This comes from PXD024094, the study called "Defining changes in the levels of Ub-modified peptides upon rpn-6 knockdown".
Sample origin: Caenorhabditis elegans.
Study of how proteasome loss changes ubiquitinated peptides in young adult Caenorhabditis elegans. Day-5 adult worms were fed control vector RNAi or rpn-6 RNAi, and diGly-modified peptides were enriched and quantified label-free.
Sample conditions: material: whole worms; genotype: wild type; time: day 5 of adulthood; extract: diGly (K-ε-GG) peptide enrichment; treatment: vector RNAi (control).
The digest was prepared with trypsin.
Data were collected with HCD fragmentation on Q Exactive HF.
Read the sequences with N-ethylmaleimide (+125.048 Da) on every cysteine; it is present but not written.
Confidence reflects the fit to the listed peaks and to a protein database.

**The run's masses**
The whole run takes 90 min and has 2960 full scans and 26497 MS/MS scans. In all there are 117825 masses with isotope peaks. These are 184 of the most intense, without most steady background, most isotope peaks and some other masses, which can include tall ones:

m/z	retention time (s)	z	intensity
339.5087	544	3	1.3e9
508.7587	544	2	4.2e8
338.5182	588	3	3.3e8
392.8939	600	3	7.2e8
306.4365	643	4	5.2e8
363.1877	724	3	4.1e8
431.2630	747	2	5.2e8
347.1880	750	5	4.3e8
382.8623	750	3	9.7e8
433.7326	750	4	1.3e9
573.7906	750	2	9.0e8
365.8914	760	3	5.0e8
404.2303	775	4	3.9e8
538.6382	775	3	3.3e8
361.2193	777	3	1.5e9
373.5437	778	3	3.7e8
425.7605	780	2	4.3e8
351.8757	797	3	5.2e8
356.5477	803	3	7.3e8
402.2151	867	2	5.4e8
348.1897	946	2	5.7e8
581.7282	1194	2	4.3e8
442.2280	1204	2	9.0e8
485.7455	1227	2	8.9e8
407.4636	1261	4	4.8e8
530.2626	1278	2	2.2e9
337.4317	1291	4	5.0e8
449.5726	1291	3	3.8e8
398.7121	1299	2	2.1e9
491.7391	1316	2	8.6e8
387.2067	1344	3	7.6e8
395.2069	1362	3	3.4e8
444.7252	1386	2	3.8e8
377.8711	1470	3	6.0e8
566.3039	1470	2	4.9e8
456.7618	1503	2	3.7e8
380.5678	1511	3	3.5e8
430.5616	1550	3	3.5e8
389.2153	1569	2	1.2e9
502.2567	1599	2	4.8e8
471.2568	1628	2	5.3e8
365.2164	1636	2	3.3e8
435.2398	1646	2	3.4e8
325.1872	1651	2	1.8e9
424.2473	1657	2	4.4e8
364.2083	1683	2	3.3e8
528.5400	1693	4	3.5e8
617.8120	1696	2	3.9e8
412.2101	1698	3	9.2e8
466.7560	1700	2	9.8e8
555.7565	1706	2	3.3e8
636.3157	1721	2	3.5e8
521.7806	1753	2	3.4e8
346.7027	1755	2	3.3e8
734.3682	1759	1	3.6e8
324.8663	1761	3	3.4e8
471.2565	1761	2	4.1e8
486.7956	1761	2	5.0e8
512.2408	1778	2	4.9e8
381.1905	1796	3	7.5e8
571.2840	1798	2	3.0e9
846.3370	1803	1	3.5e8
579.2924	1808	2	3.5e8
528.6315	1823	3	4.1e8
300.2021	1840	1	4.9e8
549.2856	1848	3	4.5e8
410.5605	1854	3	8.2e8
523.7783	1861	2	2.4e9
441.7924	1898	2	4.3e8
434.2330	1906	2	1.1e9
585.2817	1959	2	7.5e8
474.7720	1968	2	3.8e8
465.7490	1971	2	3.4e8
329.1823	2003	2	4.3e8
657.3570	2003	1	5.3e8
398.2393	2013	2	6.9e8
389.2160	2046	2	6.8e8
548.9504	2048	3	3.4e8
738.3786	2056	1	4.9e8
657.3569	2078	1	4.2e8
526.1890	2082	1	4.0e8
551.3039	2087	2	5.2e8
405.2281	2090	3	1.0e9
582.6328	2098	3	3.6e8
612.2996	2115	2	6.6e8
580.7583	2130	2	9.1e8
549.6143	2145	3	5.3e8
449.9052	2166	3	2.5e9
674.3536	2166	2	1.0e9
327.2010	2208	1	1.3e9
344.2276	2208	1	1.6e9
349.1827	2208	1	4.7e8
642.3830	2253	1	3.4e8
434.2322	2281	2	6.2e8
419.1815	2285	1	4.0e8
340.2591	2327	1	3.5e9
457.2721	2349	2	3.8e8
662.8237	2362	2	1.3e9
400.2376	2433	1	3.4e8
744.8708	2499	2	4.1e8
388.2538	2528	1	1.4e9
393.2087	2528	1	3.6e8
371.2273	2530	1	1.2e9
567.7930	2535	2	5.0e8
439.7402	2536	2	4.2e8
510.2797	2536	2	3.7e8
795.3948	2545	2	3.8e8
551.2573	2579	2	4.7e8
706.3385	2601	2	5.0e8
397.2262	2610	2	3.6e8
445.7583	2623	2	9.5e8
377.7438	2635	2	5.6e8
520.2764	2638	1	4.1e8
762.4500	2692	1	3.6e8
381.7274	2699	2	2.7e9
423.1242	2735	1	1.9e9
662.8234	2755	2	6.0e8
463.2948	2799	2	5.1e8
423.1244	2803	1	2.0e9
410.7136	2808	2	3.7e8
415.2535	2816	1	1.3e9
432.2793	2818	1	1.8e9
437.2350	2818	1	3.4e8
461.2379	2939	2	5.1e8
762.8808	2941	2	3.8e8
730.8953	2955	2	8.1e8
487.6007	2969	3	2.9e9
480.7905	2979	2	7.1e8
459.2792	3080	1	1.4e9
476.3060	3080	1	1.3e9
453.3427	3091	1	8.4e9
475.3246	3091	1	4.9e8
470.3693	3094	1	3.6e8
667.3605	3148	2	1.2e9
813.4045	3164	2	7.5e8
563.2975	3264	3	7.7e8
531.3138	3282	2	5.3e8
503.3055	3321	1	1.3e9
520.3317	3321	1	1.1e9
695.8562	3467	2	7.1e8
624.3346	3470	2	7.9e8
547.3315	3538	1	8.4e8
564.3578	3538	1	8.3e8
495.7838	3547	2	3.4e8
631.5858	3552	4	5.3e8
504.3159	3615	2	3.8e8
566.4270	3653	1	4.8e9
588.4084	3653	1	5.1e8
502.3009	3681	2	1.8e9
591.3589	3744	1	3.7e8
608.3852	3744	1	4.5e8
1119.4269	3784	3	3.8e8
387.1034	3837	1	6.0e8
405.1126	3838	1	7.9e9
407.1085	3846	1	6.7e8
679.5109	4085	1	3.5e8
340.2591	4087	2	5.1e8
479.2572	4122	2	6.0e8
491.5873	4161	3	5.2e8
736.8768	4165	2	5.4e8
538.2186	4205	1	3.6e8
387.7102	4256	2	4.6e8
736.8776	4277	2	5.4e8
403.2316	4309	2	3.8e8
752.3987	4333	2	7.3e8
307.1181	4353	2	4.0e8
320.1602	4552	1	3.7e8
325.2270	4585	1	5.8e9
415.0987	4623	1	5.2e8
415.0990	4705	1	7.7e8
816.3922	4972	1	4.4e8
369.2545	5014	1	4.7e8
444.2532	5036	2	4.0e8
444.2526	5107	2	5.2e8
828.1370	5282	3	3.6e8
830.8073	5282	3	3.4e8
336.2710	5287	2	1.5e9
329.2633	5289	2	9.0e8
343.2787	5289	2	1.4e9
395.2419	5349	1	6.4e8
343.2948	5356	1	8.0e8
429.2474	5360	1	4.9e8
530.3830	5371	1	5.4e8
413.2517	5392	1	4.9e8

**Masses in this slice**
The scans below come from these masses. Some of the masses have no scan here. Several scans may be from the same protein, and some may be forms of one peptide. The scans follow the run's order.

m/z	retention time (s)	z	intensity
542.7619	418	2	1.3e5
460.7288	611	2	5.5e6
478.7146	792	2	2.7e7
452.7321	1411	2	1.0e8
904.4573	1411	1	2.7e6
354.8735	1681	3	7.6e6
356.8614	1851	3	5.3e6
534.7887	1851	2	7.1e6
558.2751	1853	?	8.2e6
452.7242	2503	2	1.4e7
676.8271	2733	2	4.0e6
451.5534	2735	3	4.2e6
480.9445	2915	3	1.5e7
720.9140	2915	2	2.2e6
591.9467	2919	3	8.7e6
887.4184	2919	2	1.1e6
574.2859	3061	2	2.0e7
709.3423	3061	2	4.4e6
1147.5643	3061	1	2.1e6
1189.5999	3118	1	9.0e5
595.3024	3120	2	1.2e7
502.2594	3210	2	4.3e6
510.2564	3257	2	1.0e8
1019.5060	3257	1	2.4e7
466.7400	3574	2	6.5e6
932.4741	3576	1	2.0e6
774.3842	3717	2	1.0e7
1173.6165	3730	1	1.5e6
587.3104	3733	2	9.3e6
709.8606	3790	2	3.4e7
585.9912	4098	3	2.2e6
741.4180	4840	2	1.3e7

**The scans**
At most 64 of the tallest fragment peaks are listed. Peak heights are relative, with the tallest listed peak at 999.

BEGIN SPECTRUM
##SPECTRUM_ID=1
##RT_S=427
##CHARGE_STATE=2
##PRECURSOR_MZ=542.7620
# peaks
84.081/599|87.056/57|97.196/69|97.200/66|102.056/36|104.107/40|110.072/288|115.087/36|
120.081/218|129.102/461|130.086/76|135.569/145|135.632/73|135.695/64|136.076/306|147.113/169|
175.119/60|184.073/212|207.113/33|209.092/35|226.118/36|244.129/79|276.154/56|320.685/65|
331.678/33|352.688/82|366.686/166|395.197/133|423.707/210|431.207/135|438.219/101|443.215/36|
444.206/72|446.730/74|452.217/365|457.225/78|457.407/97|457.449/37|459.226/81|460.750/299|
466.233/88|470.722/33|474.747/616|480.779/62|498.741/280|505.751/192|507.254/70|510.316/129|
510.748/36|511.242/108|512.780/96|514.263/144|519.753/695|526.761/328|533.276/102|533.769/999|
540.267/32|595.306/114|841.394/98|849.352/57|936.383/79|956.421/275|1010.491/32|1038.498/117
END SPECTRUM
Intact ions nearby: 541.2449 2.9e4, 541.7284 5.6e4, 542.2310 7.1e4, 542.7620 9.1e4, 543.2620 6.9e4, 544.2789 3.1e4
Possible peptides:
- KDAETTYEK (prob. 85%)
Protein: Vitellogenin-2 (vit-2, P05690) (or a close relative)
Marked peaks: {"K-NH3 immonium": 84.081, "y1-H2O": 129.102, "Y immonium": 136.076, "y8": 956.421, "y1": 147.113, "y7": 841.394, "b2": 244.129, "y1-NH3": 130.086, "b4": 444.206, "y2": 276.154, "E immonium": 102.056, "b2-H2O": 226.118, "y4": 540.267}

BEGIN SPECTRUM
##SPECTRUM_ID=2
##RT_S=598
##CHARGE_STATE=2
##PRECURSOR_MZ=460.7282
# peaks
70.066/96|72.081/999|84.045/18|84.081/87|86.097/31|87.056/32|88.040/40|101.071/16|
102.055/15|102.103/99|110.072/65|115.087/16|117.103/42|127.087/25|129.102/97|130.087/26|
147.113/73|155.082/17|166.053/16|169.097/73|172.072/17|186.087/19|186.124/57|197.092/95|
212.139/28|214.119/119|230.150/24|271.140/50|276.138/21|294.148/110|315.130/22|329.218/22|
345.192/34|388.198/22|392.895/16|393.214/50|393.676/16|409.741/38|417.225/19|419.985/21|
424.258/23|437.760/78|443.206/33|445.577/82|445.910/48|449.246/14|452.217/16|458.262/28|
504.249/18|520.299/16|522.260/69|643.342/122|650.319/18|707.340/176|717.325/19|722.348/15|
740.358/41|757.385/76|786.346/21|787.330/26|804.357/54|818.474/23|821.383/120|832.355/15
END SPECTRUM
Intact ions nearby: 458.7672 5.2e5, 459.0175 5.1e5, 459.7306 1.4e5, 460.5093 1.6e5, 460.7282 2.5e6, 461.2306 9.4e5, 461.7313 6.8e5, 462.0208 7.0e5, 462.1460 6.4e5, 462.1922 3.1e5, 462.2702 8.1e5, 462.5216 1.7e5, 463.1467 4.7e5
Possible peptides:
- VNGQEVM(ox)K (prob. 99%)
Protein: Vitellogenin-2 (vit-2, P05690) (or a close relative)
Marked peaks: {"V immonium": 72.081, "y6": 707.340, "y6-CH4SO": 643.342, "y7": 821.383, "b2": 214.119, "y2": 294.148, "y1-H2O": 129.102, "b2-NH3": 197.092, "K-NH3 immonium": 84.081, "y7-CH4SO": 757.385, "y1": 147.113, "y4": 522.260, "a2": 186.124, "y7-NH3": 804.357, "y3": 393.214, "b3": 271.140, "N immonium": 87.056, "y4-CH4SO": 458.262, "y1-NH3": 130.087, "y2-CH4SO": 230.150, "internal GQE": 315.130, "y3-CH4SO": 329.218, "y2-H2O": 276.138, "internal GQ": 186.087, "y5": 650.319, "E-H2O immonium": 84.045, "y4-H2O": 504.249, "internal NG": 172.072, "Q immonium": 101.071, "precursor-NH3^2": 452.217, "E immonium": 102.055}

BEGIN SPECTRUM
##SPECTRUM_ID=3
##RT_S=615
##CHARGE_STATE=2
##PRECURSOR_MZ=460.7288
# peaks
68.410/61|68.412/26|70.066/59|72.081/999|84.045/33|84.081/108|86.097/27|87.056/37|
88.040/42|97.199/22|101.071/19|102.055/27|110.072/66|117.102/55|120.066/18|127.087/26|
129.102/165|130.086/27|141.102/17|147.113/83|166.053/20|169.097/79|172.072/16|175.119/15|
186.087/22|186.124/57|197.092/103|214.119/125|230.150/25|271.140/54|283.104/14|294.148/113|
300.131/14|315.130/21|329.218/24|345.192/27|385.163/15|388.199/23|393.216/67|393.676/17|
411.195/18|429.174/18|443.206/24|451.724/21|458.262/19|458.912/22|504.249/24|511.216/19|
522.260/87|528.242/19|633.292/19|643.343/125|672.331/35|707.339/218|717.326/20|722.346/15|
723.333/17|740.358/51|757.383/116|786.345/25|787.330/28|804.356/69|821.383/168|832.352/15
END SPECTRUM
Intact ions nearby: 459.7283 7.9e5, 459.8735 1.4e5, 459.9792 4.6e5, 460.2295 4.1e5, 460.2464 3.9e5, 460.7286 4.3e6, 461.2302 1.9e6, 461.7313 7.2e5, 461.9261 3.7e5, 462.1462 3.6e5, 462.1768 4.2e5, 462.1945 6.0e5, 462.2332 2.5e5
The same precursor as scan 2 and at about the same time. The peaks in common include scan 2's b2, b3, y1, y2, y3, y4, y6 and y7.
Possible peptides:
- VNGQEVM(ox)K (prob. 99%)
Protein: Vitellogenin-2 (vit-2, P05690) (or a close relative)
Marked peaks: {"V immonium": 72.081, "y6": 707.339, "y7": 821.383, "y1-H2O": 129.102, "b2": 214.119, "y6-CH4SO": 643.343, "y7-CH4SO": 757.383, "y2": 294.148, "K-NH3 immonium": 84.081, "b2-NH3": 197.092, "y4": 522.260, "y1": 147.113, "y7-NH3": 804.356, "y3": 393.216, "a2": 186.124, "b3": 271.140, "N immonium": 87.056, "E-H2O immonium": 84.045, "E immonium": 102.055, "y1-NH3": 130.086, "y2-CH4SO": 230.150, "y3-CH4SO": 329.218, "y4-H2O": 504.249, "internal GQ": 186.087, "internal GQE": 315.130, "precursor-H2O^2": 451.724, "y5-NH3": 633.292, "b5": 528.242, "Q immonium": 101.071, "b5-NH3": 511.216, "y4-CH4SO": 458.262, "internal NGQE": 429.174, "y7^2": 411.195, "internal NG": 172.072, "internal NGQ": 300.131}

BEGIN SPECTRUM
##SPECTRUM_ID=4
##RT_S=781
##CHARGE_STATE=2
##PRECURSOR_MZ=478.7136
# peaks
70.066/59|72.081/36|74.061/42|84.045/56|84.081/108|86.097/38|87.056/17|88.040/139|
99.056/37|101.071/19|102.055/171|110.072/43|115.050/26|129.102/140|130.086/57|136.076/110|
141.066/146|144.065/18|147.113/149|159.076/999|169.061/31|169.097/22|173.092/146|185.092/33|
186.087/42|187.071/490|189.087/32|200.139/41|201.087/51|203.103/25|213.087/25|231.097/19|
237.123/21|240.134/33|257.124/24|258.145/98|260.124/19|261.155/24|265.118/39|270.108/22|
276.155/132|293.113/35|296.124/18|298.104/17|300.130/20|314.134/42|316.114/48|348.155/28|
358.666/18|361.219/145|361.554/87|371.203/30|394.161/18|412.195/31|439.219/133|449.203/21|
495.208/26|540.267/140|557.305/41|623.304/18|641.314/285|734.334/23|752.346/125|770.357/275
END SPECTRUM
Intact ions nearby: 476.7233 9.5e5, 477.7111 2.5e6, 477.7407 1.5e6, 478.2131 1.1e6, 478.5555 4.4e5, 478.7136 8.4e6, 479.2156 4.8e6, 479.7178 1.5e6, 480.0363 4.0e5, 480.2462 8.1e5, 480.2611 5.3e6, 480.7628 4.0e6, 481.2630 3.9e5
Against scan 1, this peptide measures about 128.10 Da lighter. Recurring here: scan 1's y1, y2 and y4. Moved by the same mass: that scan's b4 to 316.114 (b3 here).
Possible peptides:
- DAETTYEK (prob. 99%)
Protein: Vitellogenin-2 (vit-2, P05690) (or a close relative)
Marked peaks: {"a2": 159.076, "b2": 187.071, "y5": 641.314, "y6": 770.357, "E immonium": 102.055, "y1": 147.113, "internal AE-CO": 173.092, "y1-H2O": 129.102, "y4": 540.267, "a1": 88.040, "y3": 439.219, "y2": 276.155, "y6-H2O": 752.346, "Y immonium": 136.076, "K-NH3 immonium": 84.081, "y2-H2O": 258.145, "y1-NH3": 130.086, "E-H2O immonium": 84.045, "internal AE": 201.087, "b3": 316.114, "T immonium": 74.061, "internal TY": 265.118, "internal YE": 293.113, "internal TT-H2O": 185.092, "b2-H2O": 169.061, "y7-H2O^2": 412.195, "internal ETTY": 495.208, "internal TT": 203.103, "internal ET-H2O": 213.087, "internal TY-CO": 237.123, "internal ET": 231.097, "internal TYE": 394.161, "y5-H2O": 623.304, "b3-H2O": 298.104}

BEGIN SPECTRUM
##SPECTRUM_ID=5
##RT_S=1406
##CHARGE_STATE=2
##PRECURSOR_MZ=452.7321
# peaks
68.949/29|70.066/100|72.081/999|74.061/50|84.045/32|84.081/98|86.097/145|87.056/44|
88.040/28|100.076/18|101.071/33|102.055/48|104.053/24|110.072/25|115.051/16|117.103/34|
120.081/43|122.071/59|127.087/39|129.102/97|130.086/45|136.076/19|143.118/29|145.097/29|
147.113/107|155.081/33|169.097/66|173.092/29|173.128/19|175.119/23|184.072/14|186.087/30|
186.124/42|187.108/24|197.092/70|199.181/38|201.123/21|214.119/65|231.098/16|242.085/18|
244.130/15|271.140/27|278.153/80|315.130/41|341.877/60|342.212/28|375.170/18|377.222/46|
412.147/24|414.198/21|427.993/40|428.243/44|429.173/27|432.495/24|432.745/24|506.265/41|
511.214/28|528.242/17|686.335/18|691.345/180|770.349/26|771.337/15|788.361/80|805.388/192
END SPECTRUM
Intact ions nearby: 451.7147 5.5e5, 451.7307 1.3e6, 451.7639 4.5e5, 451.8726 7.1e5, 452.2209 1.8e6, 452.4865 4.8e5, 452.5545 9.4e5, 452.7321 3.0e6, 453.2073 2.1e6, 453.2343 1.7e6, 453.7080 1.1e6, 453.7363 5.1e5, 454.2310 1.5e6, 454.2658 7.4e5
Relative to scan 2, the neutral mass is about 15.99 Da lighter. Shared peaks include that scan's b2, b3 and y1. Shifted by that mass: that scan's y2 to 278.153, y3 to 377.222, y4 to 506.265, y6 to 691.345, y7 to 805.388.
Possible peptides:
- VNGQEVMK (prob. 99%)
Protein: Vitellogenin-2 (vit-2, P05690) (or a close relative)
Marked peaks: {"V immonium": 72.081, "y7": 805.388, "y6": 691.345, "y1": 147.113, "K-NH3 immonium": 84.081, "y1-H2O": 129.102, "y7-NH3": 788.361, "y2": 278.153, "b2-NH3": 197.092, "b2": 214.119, "E immonium": 102.055, "y3": 377.222, "y1-NH3": 130.086, "N immonium": 87.056, "a2": 186.124, "internal GQE": 315.130, "y4": 506.265, "Q immonium": 101.071, "E-H2O immonium": 84.045, "internal GQ": 186.087, "b5-NH3": 511.214, "b3": 271.140, "internal NGQE": 429.173, "M immonium": 104.053, "internal GQEV": 414.198, "b5": 528.242}

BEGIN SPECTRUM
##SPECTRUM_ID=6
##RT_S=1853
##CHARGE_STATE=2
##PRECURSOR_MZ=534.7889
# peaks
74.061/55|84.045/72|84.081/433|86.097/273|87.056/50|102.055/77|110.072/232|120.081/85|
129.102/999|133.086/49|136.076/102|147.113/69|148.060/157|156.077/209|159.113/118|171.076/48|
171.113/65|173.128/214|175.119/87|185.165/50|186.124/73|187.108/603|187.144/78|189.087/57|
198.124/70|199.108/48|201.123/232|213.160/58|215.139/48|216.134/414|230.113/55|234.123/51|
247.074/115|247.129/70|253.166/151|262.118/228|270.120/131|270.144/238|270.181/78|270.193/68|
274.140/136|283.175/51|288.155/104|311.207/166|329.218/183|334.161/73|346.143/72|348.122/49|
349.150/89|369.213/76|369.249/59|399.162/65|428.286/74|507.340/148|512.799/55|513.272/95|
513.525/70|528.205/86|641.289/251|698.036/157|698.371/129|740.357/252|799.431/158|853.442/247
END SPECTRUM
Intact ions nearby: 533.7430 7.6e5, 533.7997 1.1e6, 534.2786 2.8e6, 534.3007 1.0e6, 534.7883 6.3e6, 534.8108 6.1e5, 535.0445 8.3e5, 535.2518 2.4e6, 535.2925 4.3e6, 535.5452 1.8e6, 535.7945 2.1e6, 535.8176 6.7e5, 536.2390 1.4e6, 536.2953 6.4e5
Possible peptides:
- SKLVLEENH (prob. 99%)
Protein: Vitellogenin-2 (vit-2, P05690) (or a close relative)
Marked peaks: {"K-NH3 immonium": 84.081, "b2": 216.134, "L/I immonium": 86.097, "y6": 740.357, "y5": 641.289, "y7": 853.442, "H immonium": 110.072, "y1": 156.077, "b3": 329.218, "b3-H2O": 311.207, "y2": 270.120, "y4": 528.205, "E immonium": 102.055, "b4": 428.286, "E-H2O immonium": 84.045, "b2-H2O": 198.124, "y3": 399.162, "N immonium": 87.056, "b2-NH3": 199.108}

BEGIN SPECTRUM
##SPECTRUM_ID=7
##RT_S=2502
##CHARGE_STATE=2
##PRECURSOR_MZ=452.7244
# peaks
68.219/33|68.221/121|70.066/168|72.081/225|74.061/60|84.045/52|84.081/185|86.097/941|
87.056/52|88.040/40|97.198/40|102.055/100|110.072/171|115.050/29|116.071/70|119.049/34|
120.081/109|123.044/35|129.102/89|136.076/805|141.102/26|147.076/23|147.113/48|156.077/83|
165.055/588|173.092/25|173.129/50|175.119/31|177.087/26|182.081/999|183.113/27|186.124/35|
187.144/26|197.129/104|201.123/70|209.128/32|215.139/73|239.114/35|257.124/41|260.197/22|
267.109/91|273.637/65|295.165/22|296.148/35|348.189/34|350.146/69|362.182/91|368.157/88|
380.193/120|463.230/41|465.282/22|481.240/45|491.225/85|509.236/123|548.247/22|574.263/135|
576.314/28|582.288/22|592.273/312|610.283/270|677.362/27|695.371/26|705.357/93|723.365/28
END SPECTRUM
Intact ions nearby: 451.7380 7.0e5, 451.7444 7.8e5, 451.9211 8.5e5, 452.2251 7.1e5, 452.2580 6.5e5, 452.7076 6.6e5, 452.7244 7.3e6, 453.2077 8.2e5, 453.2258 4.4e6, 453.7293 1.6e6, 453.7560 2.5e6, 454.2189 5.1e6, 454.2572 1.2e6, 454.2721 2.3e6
Possible peptides:
- EIHETLY (prob. 85%)
Protein: Vitellogenin-2 (vit-2, P05690) (or a close relative)
Marked peaks: {"y1": 182.081, "L/I immonium": 86.097, "Y immonium": 136.076, "b5-H2O": 592.273, "b5": 610.283, "H immonium": 110.072, "b4": 509.236, "b3": 380.193, "a1": 102.055, "b6-H2O": 705.357, "internal HE": 267.109, "internal HET": 368.157, "b4-H2O": 491.225, "a2": 215.139, "internal HET-H2O": 350.146, "T immonium": 74.061, "E-H2O immonium": 84.045, "a4": 481.240, "internal HE-CO": 239.114, "b6": 723.365, "a6": 695.371, "a5": 582.288, "y2": 295.165}

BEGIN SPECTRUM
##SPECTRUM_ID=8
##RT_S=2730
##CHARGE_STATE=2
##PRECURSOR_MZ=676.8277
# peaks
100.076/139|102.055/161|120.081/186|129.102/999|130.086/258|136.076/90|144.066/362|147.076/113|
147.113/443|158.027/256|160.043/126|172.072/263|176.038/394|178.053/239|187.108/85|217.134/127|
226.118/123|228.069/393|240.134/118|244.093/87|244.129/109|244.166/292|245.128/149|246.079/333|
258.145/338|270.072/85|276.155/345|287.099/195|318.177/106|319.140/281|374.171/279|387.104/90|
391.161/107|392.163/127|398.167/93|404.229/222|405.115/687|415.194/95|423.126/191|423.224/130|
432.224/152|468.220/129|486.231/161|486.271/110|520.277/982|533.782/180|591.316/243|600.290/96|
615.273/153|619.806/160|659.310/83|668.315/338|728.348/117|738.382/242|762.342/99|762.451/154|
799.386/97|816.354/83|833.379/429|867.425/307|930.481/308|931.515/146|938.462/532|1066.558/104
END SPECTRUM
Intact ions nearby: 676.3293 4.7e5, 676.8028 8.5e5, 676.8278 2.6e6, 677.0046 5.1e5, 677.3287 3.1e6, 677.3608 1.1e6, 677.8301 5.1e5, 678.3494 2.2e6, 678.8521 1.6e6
Possible peptides:
- NGDKAEFAPFEK (prob. 99%)
Protein: Vitellogenin-2 (vit-2, P05690) (or a close relative)
Marked peaks: {"y1-H2O": 129.102, "y4": 520.277, "y8": 938.462, "y1": 147.113, "b8": 833.379, "y2": 276.155, "y2-H2O": 258.145, "precursor-NH3^2": 668.315, "y7": 867.425, "internal PFE": 374.171, "b2": 172.072, "y1-NH3": 130.086, "y5": 591.316, "y6": 738.382, "b3": 287.099, "F immonium": 120.081, "y9^2": 533.782, "E immonium": 102.055, "b5": 486.231, "y11^2": 619.806, "b6": 615.273, "internal PF": 245.128, "y3": 423.224, "b5-H2O": 468.220, "internal PF-CO": 217.134, "internal DK": 244.129, "y9": 1066.558, "b7": 762.342, "b4": 415.194, "b4-NH3": 398.167, "b3-NH3": 270.072, "b8-NH3": 816.354}

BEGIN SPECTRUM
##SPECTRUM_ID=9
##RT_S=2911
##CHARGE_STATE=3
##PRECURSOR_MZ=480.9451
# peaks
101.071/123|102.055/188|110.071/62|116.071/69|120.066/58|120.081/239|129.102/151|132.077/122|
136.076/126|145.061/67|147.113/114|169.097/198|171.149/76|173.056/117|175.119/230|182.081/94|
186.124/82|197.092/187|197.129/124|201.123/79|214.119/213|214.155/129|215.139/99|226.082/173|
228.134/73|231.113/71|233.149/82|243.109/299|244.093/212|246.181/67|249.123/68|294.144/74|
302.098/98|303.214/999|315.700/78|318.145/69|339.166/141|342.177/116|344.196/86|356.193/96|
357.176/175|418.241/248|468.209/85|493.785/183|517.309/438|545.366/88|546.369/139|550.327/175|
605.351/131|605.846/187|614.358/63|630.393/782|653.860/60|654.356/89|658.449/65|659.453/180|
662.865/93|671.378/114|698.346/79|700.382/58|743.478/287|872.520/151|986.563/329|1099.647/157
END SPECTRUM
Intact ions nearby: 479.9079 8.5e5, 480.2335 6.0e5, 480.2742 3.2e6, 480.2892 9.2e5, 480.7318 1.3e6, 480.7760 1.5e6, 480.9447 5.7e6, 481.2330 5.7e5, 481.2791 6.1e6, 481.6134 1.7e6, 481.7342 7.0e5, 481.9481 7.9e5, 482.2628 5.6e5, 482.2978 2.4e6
Possible peptides:
- VNQLNEIIVDKR (prob. 99%)
Protein: Vitellogenin-2 (vit-2, P05690) (or a close relative)
Marked peaks: {"y2": 303.214, "y5": 630.393, "y4": 517.309, "y8": 986.563, "internal NQ": 243.109, "y6": 743.478, "y3": 418.241, "y1": 175.119, "b2": 214.119, "internal NE": 244.093, "E immonium": 102.055, "b2-NH3": 197.092, "y10-NH3^2": 605.846, "y8^2": 493.785, "y9^2": 550.327, "internal LNE": 357.176, "internal NE-H2O": 226.082, "y9": 1099.647, "y7": 872.520, "internal LNE-H2O": 339.166, "y10-H2O^2": 605.351, "Q immonium": 101.071, "b3": 342.177, "y11^2": 671.378, "internal NQL": 356.193, "y11-NH3^2": 662.865, "a2": 186.124, "b6": 698.346, "y5^2": 315.700, "internal LN": 228.134, "y10^2": 614.358}

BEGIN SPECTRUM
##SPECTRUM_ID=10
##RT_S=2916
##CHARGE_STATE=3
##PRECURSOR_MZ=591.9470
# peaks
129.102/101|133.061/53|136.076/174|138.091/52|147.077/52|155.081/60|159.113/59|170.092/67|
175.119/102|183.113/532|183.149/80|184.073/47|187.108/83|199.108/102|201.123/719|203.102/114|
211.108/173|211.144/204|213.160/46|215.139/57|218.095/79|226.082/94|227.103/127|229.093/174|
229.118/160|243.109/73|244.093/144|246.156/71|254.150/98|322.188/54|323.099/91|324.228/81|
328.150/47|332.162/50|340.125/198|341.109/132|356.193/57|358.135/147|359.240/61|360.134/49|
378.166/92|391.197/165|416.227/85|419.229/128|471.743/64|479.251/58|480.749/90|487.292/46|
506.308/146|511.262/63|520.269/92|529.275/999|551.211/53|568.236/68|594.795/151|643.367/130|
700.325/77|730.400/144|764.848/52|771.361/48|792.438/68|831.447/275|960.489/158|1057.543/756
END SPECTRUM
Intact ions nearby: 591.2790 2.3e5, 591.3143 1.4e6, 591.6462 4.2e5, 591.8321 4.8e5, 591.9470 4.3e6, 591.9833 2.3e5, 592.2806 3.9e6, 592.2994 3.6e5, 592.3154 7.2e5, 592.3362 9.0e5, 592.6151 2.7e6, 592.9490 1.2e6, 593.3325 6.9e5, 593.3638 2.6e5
Possible peptides:
- EVENNMPETSHFLAR (prob. 99%)
Protein: Vitellogenin-2 (vit-2, P05690)
Marked peaks: {"y9^2": 529.275, "y9": 1057.543, "a2": 201.123, "y7": 831.447, "internal ENN-H2O": 340.125, "internal NN": 229.093, "b2-H2O": 211.108, "b2": 229.118, "y8": 960.489, "y10^2": 594.795, "internal ENN": 358.135, "y4": 506.308, "internal EN": 244.093, "y6": 730.400, "y5": 643.367, "internal PE": 227.103, "internal PE-CO": 199.108, "y1": 175.119, "internal EN-H2O": 226.082, "y9-H2O^2": 520.269, "y8^2": 480.749, "y7^2": 416.227, "y12-NH3^2": 700.325, "y2": 246.156, "b5-H2O": 568.236, "y8-H2O^2": 471.743, "y3": 359.240, "y5^2": 322.188, "b13^2": 764.848, "internal NNM": 360.134, "internal PET": 328.150}

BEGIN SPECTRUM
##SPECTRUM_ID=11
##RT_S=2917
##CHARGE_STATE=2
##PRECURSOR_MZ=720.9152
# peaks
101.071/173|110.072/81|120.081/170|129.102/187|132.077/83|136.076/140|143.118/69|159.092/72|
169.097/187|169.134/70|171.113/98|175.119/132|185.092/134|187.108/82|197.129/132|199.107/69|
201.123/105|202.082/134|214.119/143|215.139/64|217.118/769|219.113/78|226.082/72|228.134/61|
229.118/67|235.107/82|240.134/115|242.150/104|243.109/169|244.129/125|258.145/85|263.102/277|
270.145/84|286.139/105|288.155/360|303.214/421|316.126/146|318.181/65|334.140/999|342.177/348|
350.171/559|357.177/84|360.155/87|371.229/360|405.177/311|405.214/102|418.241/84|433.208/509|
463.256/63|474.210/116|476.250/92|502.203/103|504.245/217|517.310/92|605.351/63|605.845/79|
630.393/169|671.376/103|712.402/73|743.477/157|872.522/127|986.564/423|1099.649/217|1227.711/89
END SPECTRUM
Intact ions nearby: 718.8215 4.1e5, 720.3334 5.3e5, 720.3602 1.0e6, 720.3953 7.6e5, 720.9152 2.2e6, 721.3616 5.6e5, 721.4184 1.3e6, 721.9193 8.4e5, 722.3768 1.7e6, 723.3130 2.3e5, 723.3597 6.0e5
The same neutral mass as scan 9, in a different charge state and at about the same time. The peaks in common include that scan's y3, y4, y5, y6, y7, y8, y9 and y11^2.
Possible peptides:
- VNQLNEIIVDKR (prob. 99%)
Protein: Vitellogenin-2 (vit-2, P05690) (or a close relative)
Marked peaks: {"y8": 986.564, "y2": 303.214, "b3": 342.177, "y9": 1099.649, "Q immonium": 101.071, "y5": 630.393, "y6": 743.477, "b2": 214.119, "y1": 175.119, "y7": 872.522, "y11^2": 671.376, "y4": 517.310, "y10": 1227.711, "y3": 418.241, "internal LNE": 357.177, "y10-NH3^2": 605.845, "precursor-NH3^2": 712.402, "y10-H2O^2": 605.351}

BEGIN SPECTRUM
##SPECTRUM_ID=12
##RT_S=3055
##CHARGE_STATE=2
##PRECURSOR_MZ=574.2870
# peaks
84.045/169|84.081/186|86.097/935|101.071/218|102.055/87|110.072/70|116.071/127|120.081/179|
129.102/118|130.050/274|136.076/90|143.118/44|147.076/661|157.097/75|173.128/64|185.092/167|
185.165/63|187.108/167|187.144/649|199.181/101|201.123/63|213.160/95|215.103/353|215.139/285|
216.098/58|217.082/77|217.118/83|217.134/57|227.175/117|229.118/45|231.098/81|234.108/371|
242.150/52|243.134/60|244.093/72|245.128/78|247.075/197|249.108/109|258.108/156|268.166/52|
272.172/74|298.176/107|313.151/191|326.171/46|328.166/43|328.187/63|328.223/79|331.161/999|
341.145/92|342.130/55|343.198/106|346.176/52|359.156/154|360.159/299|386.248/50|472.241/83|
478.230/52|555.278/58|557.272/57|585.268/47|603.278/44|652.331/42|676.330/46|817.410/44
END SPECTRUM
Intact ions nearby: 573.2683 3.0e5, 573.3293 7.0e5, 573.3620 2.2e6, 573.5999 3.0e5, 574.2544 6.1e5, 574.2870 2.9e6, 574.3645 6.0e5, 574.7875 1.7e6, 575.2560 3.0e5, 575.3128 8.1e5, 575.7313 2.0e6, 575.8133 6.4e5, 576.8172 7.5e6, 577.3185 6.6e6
Possible peptides:
- TIQETPFPSQ (prob. 99%)
Protein: Vitellogenin-2 (vit-2, P05690)
Marked peaks: {"y3": 331.161, "L/I immonium": 86.097, "y1": 147.076, "a2": 187.144, "y2": 234.108, "b2": 215.139, "y1-NH3": 130.050, "Q immonium": 101.071, "y3-H2O": 313.151, "F immonium": 120.081, "E-H2O immonium": 84.045, "internal PS": 185.092, "internal QE": 258.108, "internal QET": 359.156, "b3": 343.198, "internal QET-H2O": 341.145, "E immonium": 102.055, "b4": 472.241, "internal ET": 231.098, "internal PF": 245.128, "y2-NH3": 217.082, "internal PS-CO": 157.097, "y2-H2O": 216.098, "b5-H2O": 555.278, "internal PF-CO": 217.134, "y5-H2O": 557.272, "y4": 478.230, "internal TPF": 346.176, "internal IQ": 242.150, "b3-NH3": 326.171, "y6": 676.330, "b7": 817.410, "internal TPF-H2O": 328.166, "b6-H2O": 652.331}

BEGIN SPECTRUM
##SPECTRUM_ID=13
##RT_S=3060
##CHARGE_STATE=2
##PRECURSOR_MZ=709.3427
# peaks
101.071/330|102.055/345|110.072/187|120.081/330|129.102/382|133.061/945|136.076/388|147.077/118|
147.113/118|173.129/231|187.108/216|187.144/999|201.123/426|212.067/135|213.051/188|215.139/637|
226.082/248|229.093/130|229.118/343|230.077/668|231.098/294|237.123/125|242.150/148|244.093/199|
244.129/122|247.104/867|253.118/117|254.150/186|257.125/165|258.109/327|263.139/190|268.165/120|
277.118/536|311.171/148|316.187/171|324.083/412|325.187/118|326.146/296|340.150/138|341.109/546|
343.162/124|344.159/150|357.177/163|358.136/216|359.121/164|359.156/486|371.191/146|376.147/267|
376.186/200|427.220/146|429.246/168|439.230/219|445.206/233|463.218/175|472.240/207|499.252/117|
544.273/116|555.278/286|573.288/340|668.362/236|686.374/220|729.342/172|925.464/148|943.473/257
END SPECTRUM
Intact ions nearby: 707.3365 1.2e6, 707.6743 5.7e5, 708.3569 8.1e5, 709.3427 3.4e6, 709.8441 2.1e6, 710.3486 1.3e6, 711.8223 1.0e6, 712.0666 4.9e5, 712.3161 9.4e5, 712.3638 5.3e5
Possible peptides:
- TITEQIQEVENN (prob. 99%)
Protein: Vitellogenin-2 (vit-2, P05690) (or a close relative)
Marked peaks: {"a2": 187.144, "y1": 133.061, "y2": 247.104, "y2-NH3": 230.077, "b2": 215.139, "internal TEQ": 359.156, "E immonium": 102.055, "b5": 573.288, "Q immonium": 101.071, "b5-H2O": 555.278, "y3": 376.147, "b8": 943.473, "b6-H2O": 668.362, "b6": 686.374, "y3-H2O": 358.136, "internal ITEQ": 472.240, "b3": 316.187, "y3-NH3": 359.121, "internal QEV": 357.177, "b8-H2O": 925.464, "internal EQI": 371.191, "b4-H2O": 427.220, "y2-H2O": 229.093, "internal VEN": 343.162, "internal EQIQ": 499.252}

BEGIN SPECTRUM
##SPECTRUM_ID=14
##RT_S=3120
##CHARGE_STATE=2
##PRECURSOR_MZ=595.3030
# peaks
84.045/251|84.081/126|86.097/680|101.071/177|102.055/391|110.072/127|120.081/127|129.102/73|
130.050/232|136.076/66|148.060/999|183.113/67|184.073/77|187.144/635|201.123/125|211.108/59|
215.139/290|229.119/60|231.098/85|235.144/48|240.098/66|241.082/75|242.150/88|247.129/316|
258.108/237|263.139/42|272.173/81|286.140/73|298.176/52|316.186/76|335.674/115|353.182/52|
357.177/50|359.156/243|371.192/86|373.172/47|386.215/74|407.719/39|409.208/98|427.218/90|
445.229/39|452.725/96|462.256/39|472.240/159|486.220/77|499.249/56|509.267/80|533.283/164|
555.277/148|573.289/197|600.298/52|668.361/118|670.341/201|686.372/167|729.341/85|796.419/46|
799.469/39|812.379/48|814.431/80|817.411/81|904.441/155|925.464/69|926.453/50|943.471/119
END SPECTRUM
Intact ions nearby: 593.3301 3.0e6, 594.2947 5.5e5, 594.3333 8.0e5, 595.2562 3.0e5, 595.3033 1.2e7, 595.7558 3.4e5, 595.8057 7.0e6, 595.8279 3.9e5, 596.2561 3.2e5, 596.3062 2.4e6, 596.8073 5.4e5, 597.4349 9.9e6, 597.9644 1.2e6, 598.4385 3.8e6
Compared with scan 13, this peptide measures about 228.08 Da lighter. The peaks in common include scan 13's b2, b3, b5, b6 and b8.
Possible peptides:
- TITEQIQEVE (prob. 99%)
Protein: Vitellogenin-2 (vit-2, P05690) (or a close relative)
Marked peaks: {"y1": 148.060, "L/I immonium": 86.097, "a2": 187.144, "E immonium": 102.055, "y2": 247.129, "b2": 215.139, "E-H2O immonium": 84.045, "internal TEQ": 359.156, "internal EQ": 258.108, "y1-H2O": 130.050, "b5": 573.289, "Q immonium": 101.071, "b6": 686.372, "internal ITEQ": 472.240, "b5-H2O": 555.277, "b8": 943.471, "b6-H2O": 668.361, "b4-H2O": 427.218, "internal QI": 242.150, "internal EQI": 371.192, "internal TE": 231.098, "b7": 814.431, "y4-H2O": 486.220, "b3": 316.186, "b8-H2O": 925.464, "internal EQ-H2O": 240.098, "y2-H2O": 229.119, "internal EQIQ": 499.249, "b3-H2O": 298.176, "internal EQI-H2O": 353.182, "internal QEV": 357.177, "b8-NH3": 926.453, "b7-H2O": 796.419, "b4": 445.229}

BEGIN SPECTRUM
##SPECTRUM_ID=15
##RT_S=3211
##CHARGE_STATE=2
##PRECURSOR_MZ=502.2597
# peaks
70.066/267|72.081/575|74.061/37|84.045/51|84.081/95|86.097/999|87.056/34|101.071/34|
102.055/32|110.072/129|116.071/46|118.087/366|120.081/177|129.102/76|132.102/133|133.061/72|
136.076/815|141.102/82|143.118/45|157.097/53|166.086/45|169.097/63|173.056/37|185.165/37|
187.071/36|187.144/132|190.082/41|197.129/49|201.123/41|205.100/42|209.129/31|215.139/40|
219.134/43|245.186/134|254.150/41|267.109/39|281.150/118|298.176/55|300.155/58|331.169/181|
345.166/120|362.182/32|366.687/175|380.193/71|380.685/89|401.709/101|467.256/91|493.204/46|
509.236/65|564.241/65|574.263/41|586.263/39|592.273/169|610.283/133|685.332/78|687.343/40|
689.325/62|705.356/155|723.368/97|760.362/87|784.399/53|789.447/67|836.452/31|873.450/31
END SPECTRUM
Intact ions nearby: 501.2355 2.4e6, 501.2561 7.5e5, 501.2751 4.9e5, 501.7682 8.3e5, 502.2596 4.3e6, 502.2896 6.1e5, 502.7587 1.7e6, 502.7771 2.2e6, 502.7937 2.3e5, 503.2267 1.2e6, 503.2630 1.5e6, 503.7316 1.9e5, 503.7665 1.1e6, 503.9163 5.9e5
Relative to scan 7, the neutral mass is about 99.07 Da heavier. Recurring here: scan 7's b3, b4, b5 and b6. Moved by the same mass: scan 7's y1 to 281.150 (y2 here).
Possible peptides:
- EIHETLYV (prob. 98%)
Protein: Vitellogenin-2 (vit-2, P05690) (or a close relative)
Marked peaks: {"L/I immonium": 86.097, "Y immonium": 136.076, "V immonium": 72.081, "y1": 118.087, "b5-H2O": 592.273, "b6-H2O": 705.356, "b5": 610.283, "H immonium": 110.072, "y2": 281.150, "b6": 723.368, "b3": 380.193, "b4": 509.236, "E-H2O immonium": 84.045, "a2": 215.139, "internal HE": 267.109, "T immonium": 74.061, "a1": 102.055}

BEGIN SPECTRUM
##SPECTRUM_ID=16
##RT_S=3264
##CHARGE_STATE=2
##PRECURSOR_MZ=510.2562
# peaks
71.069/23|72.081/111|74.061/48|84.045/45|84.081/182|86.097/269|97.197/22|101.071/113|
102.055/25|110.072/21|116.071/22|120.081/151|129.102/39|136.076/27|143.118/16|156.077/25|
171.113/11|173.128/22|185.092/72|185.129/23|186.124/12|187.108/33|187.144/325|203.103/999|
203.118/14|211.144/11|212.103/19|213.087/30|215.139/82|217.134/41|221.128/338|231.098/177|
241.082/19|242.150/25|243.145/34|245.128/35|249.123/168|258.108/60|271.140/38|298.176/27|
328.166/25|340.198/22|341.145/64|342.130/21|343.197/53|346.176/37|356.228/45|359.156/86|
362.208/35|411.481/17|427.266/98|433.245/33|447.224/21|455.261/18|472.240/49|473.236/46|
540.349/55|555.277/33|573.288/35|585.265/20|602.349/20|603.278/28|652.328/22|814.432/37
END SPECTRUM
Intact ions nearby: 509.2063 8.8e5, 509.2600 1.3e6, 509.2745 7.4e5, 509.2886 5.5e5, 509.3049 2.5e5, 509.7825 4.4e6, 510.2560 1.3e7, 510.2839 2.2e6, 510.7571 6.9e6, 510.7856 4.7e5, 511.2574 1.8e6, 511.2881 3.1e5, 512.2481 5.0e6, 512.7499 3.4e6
Relative to scan 12, the neutral mass is about 128.06 Da lighter. Recurring here: scan 12's b2, b3 and b4. Moved by the same mass: scan 12's y3 to 203.103 (y2 here).
Possible peptides:
- TIQETPFPS (prob. 98%)
Protein: Vitellogenin-2 (vit-2, P05690)
Marked peaks: {"y2": 203.103, "a2": 187.144, "L/I immonium": 86.097, "internal ET": 231.098, "F immonium": 120.081, "Q immonium": 101.071, "internal QET": 359.156, "b2": 215.139, "y2-H2O": 185.092, "internal QET-H2O": 341.145, "internal QE": 258.108, "b3": 343.197, "b4": 472.240, "a1": 74.061, "E-H2O immonium": 84.045, "internal PF-CO": 217.134, "internal TPF": 346.176, "b5": 573.288, "internal PF": 245.128, "b5-H2O": 555.277, "internal ET-H2O": 213.087, "internal IQ": 242.150, "E immonium": 102.055, "internal TPF-H2O": 328.166, "b6-H2O": 652.328, "y4": 447.224}

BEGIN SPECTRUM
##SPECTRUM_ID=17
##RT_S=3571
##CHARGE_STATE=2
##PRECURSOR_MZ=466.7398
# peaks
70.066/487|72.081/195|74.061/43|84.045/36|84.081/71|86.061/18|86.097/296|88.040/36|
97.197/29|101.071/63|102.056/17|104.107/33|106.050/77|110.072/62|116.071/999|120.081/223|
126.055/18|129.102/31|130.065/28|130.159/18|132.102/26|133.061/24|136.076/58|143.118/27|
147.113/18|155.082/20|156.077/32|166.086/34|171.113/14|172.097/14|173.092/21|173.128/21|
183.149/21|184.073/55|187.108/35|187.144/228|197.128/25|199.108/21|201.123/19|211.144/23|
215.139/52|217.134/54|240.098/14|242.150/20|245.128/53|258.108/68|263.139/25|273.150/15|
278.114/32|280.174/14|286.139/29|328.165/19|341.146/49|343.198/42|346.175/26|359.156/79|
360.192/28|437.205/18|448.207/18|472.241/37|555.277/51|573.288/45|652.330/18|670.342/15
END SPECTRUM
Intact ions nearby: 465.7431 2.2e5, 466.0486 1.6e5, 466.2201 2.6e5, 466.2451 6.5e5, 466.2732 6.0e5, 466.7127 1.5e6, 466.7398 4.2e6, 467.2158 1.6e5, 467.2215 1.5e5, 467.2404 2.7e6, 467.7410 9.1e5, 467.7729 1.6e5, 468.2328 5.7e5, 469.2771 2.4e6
Compared with scan 16, this peptide measures about 87.03 Da lighter. Shared peaks include that scan's b2, b3, b4 and b5. Moved by the same mass: scan 16's y2 to 116.071 (y1 here), y4 to 360.192 (y3 here).
Possible peptides:
- TIQETPFP (prob. 99%)
Protein: Vitellogenin-2 (vit-2, P05690)
Marked peaks: {"y1": 116.071, "P immonium": 70.066, "L/I immonium": 86.097, "a2": 187.144, "F immonium": 120.081, "internal QET": 359.156, "internal QE": 258.108, "Q immonium": 101.071, "y2-H2O": 245.128, "b2": 215.139, "b5-H2O": 555.277, "internal QET-H2O": 341.146, "b5": 573.288, "a1": 74.061, "b3": 343.198, "b4": 472.241, "E-H2O immonium": 84.045, "y3": 360.192, "internal TPF": 346.175, "b2-H2O": 197.128, "y2": 263.139, "internal TP": 199.108, "internal IQ": 242.150, "internal TPF-H2O": 328.165, "b6-H2O": 652.330, "E immonium": 102.056, "b6": 670.342, "internal QE-H2O": 240.098, "internal TP-CO": 171.113}

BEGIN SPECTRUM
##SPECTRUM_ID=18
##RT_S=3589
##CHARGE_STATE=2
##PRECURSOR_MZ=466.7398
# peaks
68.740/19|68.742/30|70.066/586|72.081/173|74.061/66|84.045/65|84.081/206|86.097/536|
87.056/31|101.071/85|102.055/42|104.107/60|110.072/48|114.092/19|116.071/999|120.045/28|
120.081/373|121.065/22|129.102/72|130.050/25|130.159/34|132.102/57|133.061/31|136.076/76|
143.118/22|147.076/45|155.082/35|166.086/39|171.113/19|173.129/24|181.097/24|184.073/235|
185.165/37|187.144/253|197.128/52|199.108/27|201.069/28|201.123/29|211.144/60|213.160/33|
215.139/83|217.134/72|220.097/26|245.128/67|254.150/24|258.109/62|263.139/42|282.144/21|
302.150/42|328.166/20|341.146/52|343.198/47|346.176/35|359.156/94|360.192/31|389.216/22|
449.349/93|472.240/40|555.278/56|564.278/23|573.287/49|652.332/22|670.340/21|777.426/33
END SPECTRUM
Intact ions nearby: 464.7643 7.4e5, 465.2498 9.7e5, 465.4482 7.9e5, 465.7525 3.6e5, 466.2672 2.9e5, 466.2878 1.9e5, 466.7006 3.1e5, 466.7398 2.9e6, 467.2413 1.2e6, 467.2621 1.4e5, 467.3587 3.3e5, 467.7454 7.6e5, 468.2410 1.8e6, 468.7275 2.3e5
Same precursor as scan 17 and at about the same time. Recurring here: scan 17's b2, b3, b4, b5, b6, y1, y2 and y3.
Possible peptides:
- TIQETPFP (prob. 99%)
Protein: Vitellogenin-2 (vit-2, P05690)
Marked peaks: {"y1": 116.071, "P immonium": 70.066, "L/I immonium": 86.097, "F immonium": 120.081, "a2": 187.144, "internal QET": 359.156, "Q immonium": 101.071, "b2": 215.139, "y2-H2O": 245.128, "a1": 74.061, "E-H2O immonium": 84.045, "internal QE": 258.109, "b5-H2O": 555.278, "internal QET-H2O": 341.146, "b2-H2O": 197.128, "b5": 573.287, "b3": 343.198, "y2": 263.139, "E immonium": 102.055, "b4": 472.240, "internal TPF": 346.176, "y3": 360.192, "internal TP": 199.108, "internal TP-H2O": 181.097, "b6-H2O": 652.332, "b6": 670.340, "internal TPF-H2O": 328.166, "internal TP-CO": 171.113}

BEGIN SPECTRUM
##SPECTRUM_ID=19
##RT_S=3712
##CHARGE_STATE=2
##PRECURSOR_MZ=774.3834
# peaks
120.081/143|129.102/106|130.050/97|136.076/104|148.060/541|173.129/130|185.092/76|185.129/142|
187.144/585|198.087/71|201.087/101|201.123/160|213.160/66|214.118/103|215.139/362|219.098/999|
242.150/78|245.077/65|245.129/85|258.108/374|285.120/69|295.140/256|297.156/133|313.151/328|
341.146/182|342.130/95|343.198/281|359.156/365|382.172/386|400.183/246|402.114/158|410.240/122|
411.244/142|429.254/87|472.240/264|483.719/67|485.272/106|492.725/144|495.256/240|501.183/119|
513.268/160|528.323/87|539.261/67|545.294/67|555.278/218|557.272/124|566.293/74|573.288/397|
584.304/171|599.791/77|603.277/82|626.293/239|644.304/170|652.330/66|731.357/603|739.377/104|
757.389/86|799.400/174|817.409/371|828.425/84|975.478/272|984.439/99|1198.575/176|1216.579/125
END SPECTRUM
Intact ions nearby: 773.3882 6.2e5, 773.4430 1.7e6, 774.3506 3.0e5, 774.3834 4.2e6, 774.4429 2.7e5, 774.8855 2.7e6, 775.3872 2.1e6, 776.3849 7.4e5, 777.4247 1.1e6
Relative to scan 12, this peptide measures about 400.19 Da heavier. The peaks in common include that scan's b2, b3, b4 and b7. Shifted by that mass: that scan's y3 to 731.357 (y7 here).
Possible peptides:
- TIQETPFPSQSIAE (prob. 99%)
Protein: Vitellogenin-2 (vit-2, P05690)
Marked peaks: {"y2": 219.098, "y7": 731.357, "a2": 187.144, "y1": 148.060, "b5": 573.288, "internal QE": 258.108, "b7": 817.409, "internal QET": 359.156, "b2": 215.139, "internal PSQ": 313.151, "b3": 343.198, "y9": 975.478, "b4": 472.240, "internal PSQ-H2O": 295.140, "internal PSQS": 400.183, "b5-H2O": 555.278, "internal QET-H2O": 341.146, "b11-H2O": 1198.575, "b7-H2O": 799.400, "internal PSQSIA": 584.304, "internal PFPSQS": 644.304, "internal PSQSI": 513.268, "internal SI": 201.123, "F immonium": 120.081, "internal IA": 185.129, "internal SI-CO": 173.129, "b11": 1216.579, "internal PFPSQ": 557.272, "y2-H2O": 201.087, "y1-H2O": 130.050, "internal PF": 245.129, "internal IQ": 242.150, "internal PS": 185.092, "a5": 545.294, "b6-H2O": 652.330}

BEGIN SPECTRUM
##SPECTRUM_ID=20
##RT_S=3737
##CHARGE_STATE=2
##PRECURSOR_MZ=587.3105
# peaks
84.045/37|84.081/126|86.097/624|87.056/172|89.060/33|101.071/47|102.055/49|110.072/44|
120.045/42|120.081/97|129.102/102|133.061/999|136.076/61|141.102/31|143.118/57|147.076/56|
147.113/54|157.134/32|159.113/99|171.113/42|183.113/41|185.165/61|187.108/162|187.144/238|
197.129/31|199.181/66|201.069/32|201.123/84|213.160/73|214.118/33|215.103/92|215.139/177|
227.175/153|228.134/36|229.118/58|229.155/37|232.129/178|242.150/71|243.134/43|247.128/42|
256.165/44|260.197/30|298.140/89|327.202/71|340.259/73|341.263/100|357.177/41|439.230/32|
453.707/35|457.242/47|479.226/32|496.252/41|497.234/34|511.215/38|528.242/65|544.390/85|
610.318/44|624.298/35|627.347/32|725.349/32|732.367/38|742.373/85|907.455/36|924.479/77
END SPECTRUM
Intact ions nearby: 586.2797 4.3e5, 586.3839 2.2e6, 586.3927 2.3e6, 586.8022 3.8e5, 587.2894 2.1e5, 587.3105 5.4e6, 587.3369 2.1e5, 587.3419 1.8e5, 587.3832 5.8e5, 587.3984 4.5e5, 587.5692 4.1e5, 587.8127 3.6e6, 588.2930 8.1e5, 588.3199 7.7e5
Possible peptides:
- TIGNAGLDISVN (prob. 99%)
Protein: Vitellogenin-2 (vit-2, P05690)
Marked peaks: {"y1": 133.061, "L/I immonium": 86.097, "a2": 187.144, "y2": 232.129, "b2": 215.139, "N immonium": 87.056, "internal SV": 187.108, "internal SV-CO": 159.113, "y2-NH3": 215.103, "b8": 742.373, "internal IS": 201.123, "b10-H2O": 924.479, "internal AGL": 242.150, "internal LD": 229.118, "internal IG-CO": 143.118, "b5": 457.242, "b7-NH3": 610.318, "internal IG": 171.113, "b6-H2O": 496.252, "internal IS-H2O": 183.113, "internal AGLD": 357.177, "b6-NH3": 497.234, "y2-H2O": 214.118, "b7": 627.347, "b8-NH3": 725.349, "b5-H2O": 439.230, "b2-H2O": 197.129}

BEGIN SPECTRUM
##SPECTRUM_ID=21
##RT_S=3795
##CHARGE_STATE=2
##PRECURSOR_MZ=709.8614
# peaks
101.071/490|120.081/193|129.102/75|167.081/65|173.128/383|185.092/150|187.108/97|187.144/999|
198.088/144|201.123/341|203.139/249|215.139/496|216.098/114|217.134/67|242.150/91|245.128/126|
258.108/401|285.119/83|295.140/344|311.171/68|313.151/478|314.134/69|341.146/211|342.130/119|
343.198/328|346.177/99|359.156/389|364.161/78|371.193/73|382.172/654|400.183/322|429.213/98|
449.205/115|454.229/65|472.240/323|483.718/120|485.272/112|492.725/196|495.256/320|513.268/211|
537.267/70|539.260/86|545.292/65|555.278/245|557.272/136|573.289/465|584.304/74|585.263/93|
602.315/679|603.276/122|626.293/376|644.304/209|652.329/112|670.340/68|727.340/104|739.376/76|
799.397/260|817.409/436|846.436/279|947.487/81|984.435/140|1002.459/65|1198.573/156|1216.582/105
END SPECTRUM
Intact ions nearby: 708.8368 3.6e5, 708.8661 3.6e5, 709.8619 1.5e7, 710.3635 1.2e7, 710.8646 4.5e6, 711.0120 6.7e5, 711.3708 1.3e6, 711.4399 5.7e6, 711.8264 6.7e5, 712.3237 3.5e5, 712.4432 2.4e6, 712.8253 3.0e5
Relative to scan 19, the neutral mass is about 129.04 Da lighter. Shared peaks include that scan's b2, b3, b4, b5, b7 and b11. Shifted by that mass: scan 19's y7 to 602.315 (y6 here), y9 to 846.436 (y8 here).
Possible peptides:
- TIQETPFPSQSIA (prob. 99%)
Protein: Vitellogenin-2 (vit-2, P05690)
Marked peaks: {"a2": 187.144, "y6": 602.315, "b2": 215.139, "Q immonium": 101.071, "internal PSQ": 313.151, "b5": 573.289, "b7": 817.409, "internal QE": 258.108, "internal QET": 359.156, "internal SI-CO": 173.128, "internal PSQ-H2O": 295.140, "internal SI": 201.123, "b3": 343.198, "b4": 472.240, "internal PSQS": 400.183, "y8": 846.436, "b7-H2O": 799.397, "y2": 203.139, "b5-H2O": 555.278, "internal QET-H2O": 341.146, "internal PSQSI": 513.268, "internal PFPSQS": 644.304, "F immonium": 120.081, "b11-H2O": 1198.573, "internal PS": 185.092, "internal SQ-H2O": 198.088, "internal PFPSQ": 557.272, "internal PF": 245.128, "internal SQ": 216.098, "b6-H2O": 652.329, "b11": 1216.582, "internal TPF": 346.177, "internal PFPS": 429.213, "internal IQ": 242.150, "y9": 947.487, "y6-H2O": 584.304, "internal IQE": 371.193, "b6": 670.340, "internal PF-CO": 217.134, "b4-H2O": 454.229, "a5": 545.292, "internal PS-H2O": 167.081}

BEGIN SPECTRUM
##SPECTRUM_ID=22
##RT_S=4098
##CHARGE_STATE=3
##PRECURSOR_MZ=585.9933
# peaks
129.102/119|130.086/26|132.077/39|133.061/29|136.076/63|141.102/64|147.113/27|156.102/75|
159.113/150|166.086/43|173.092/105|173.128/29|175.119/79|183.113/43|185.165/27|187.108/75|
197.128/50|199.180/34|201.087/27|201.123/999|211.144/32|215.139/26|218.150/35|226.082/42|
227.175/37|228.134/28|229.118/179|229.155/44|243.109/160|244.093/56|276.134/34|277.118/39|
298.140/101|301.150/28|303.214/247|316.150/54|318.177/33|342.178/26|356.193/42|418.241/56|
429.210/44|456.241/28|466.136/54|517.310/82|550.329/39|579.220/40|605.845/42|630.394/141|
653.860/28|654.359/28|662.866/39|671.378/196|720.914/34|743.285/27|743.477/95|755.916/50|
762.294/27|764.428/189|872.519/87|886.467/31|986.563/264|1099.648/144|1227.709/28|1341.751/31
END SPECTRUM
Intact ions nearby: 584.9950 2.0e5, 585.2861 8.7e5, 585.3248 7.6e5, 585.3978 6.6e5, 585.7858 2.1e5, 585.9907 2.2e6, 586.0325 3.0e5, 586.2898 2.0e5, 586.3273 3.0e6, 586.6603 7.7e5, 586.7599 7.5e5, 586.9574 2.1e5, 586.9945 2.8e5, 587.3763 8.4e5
Relative to scan 11, this peptide measures about 315.14 Da heavier. Recurring here: scan 11's y4, y5, y6, y7, y8, y9, y10 and y11^2.
Possible peptides:
- DISVNQLNEIIVDKR (prob. 99%)
Protein: Vitellogenin-2 (vit-2, P05690) (or a close relative)
Marked peaks: {"a2": 201.123, "y8": 986.563, "y2": 303.214, "y11^2": 671.378, "y13^2": 764.428, "b2": 229.118, "internal NQ": 243.109, "internal SV-CO": 159.113, "y9": 1099.648, "y5": 630.394, "b3-H2O": 298.140, "y6": 743.477, "y7": 872.519, "y4": 517.310, "y1": 175.119, "internal SV": 187.108, "y3": 418.241, "internal NE": 244.093, "b3": 316.150, "y13-NH3^2": 755.916, "internal SVNQ": 429.210, "internal NE-H2O": 226.082, "y10-NH3^2": 605.845, "internal NQL": 356.193, "y11-NH3^2": 662.866, "y9^2": 550.329, "internal II": 227.175, "y12^2": 720.914, "internal II-CO": 199.180, "y11": 1341.751, "y10": 1227.709, "internal SVN": 301.150, "internal LN": 228.134, "internal VNQ": 342.178}

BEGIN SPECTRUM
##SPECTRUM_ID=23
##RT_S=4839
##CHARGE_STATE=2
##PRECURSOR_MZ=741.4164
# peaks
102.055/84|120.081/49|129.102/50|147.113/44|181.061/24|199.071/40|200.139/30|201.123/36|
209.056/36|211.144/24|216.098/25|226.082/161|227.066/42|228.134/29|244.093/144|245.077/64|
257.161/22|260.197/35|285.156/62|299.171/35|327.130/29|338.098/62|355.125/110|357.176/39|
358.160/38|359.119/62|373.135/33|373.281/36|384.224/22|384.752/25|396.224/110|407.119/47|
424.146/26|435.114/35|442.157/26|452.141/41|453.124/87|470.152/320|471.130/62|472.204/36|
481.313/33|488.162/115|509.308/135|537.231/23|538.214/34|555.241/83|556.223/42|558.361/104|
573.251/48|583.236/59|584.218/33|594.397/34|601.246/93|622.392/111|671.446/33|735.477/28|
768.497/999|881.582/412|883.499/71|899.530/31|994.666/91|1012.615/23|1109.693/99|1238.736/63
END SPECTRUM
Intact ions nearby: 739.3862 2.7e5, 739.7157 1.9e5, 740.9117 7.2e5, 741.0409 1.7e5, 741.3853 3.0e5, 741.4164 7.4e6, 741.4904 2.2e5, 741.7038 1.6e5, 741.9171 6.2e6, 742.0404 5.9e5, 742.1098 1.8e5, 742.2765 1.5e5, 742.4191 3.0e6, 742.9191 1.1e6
Possible peptides:
- ENEDILPLGQILK (prob. 99%)
Protein: Vitellogenin-2 (vit-2, P05690)
Marked peaks: {"y7": 768.497, "y8": 881.582, "b4-H2O": 470.152, "b2-H2O": 226.082, "b2": 244.093, "internal PLGQI": 509.308, "b4": 488.162, "internal PLGQIL": 622.392, "internal PLGQ": 396.224, "b3-H2O": 355.125, "y5": 558.361, "y10": 1109.693, "b5": 601.246, "y9": 994.666, "a1": 102.055, "internal ED": 245.077, "y11": 1238.736, "internal NED": 359.119, "b4-NH3": 471.130, "b5-H2O": 583.236, "y1-H2O": 129.102, "a5": 573.251, "y1": 147.113, "b2-NH3": 227.066, "internal EDI": 358.160, "y3": 373.281, "internal NEDI": 472.204, "y2": 260.197, "internal LGQ": 299.171, "y6": 671.446, "b5-NH3": 584.218, "b3": 373.135, "y7^2": 384.752, "a2": 216.098, "internal LP": 211.144}

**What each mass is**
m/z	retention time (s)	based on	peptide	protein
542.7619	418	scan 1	KDAETTYEK	vit-2 (or a close relative)
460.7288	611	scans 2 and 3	VNGQEVM(ox)K	vit-2 (or a close relative)
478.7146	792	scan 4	DAETTYEK	vit-2 (or a close relative)
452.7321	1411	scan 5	VNGQEVMK	vit-2 (or a close relative)
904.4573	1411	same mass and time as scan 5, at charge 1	VNGQEVMK	vit-2 (or a close relative)
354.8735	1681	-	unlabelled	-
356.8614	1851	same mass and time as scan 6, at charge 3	SKLVLEENH	vit-2 (or a close relative)
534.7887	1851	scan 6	SKLVLEENH	vit-2 (or a close relative)
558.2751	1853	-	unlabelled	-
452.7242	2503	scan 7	EIHETLY	vit-2 (or a close relative)
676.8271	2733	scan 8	NGDKAEFAPFEK	vit-2 (or a close relative)
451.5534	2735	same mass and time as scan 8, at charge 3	NGDKAEFAPFEK	vit-2 (or a close relative)
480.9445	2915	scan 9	VNQLNEIIVDKR	vit-2 (or a close relative)
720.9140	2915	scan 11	VNQLNEIIVDKR	vit-2 (or a close relative)
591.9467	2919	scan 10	EVENNMPETSHFLAR	vit-2
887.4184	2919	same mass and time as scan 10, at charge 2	EVENNMPETSHFLAR	vit-2
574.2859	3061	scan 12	TIQETPFPSQ	vit-2
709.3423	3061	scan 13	TITEQIQEVENN	vit-2 (or a close relative)
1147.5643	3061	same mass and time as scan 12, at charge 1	TIQETPFPSQ	vit-2
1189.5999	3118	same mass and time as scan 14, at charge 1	TITEQIQEVE	vit-2 (or a close relative)
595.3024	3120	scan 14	TITEQIQEVE	vit-2 (or a close relative)
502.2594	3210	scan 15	EIHETLYV	vit-2 (or a close relative)
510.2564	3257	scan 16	TIQETPFPS	vit-2
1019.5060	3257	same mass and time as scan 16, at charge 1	TIQETPFPS	vit-2
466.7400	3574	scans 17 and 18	TIQETPFP	vit-2
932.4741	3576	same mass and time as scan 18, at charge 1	TIQETPFP	vit-2
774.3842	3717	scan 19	TIQETPFPSQSIAE	vit-2
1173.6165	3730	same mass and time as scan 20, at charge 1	TIGNAGLDISVN	vit-2
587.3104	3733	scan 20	TIGNAGLDISVN	vit-2
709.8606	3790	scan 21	TIQETPFPSQSIA	vit-2
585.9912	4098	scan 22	DISVNQLNEIIVDKR	vit-2 (or a close relative)
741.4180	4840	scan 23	ENEDILPLGQILK	vit-2

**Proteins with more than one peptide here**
- Scans 1, 2, 3, 4, 5, 6, 7, 8, 9, 10, 11, 12, 13, 14, 15, 16, 17, 18, 19, 20, 21, 22 and 23: 19 peptides of Vitellogenin-2 (vit-2, P05690). These scans cover residues 263-270, 275-283, 315-326, 338-359, 374-381, 412-438, 500-508 and 514-535 of its 1613 residues. 11 of the peptides could also come from a close relative.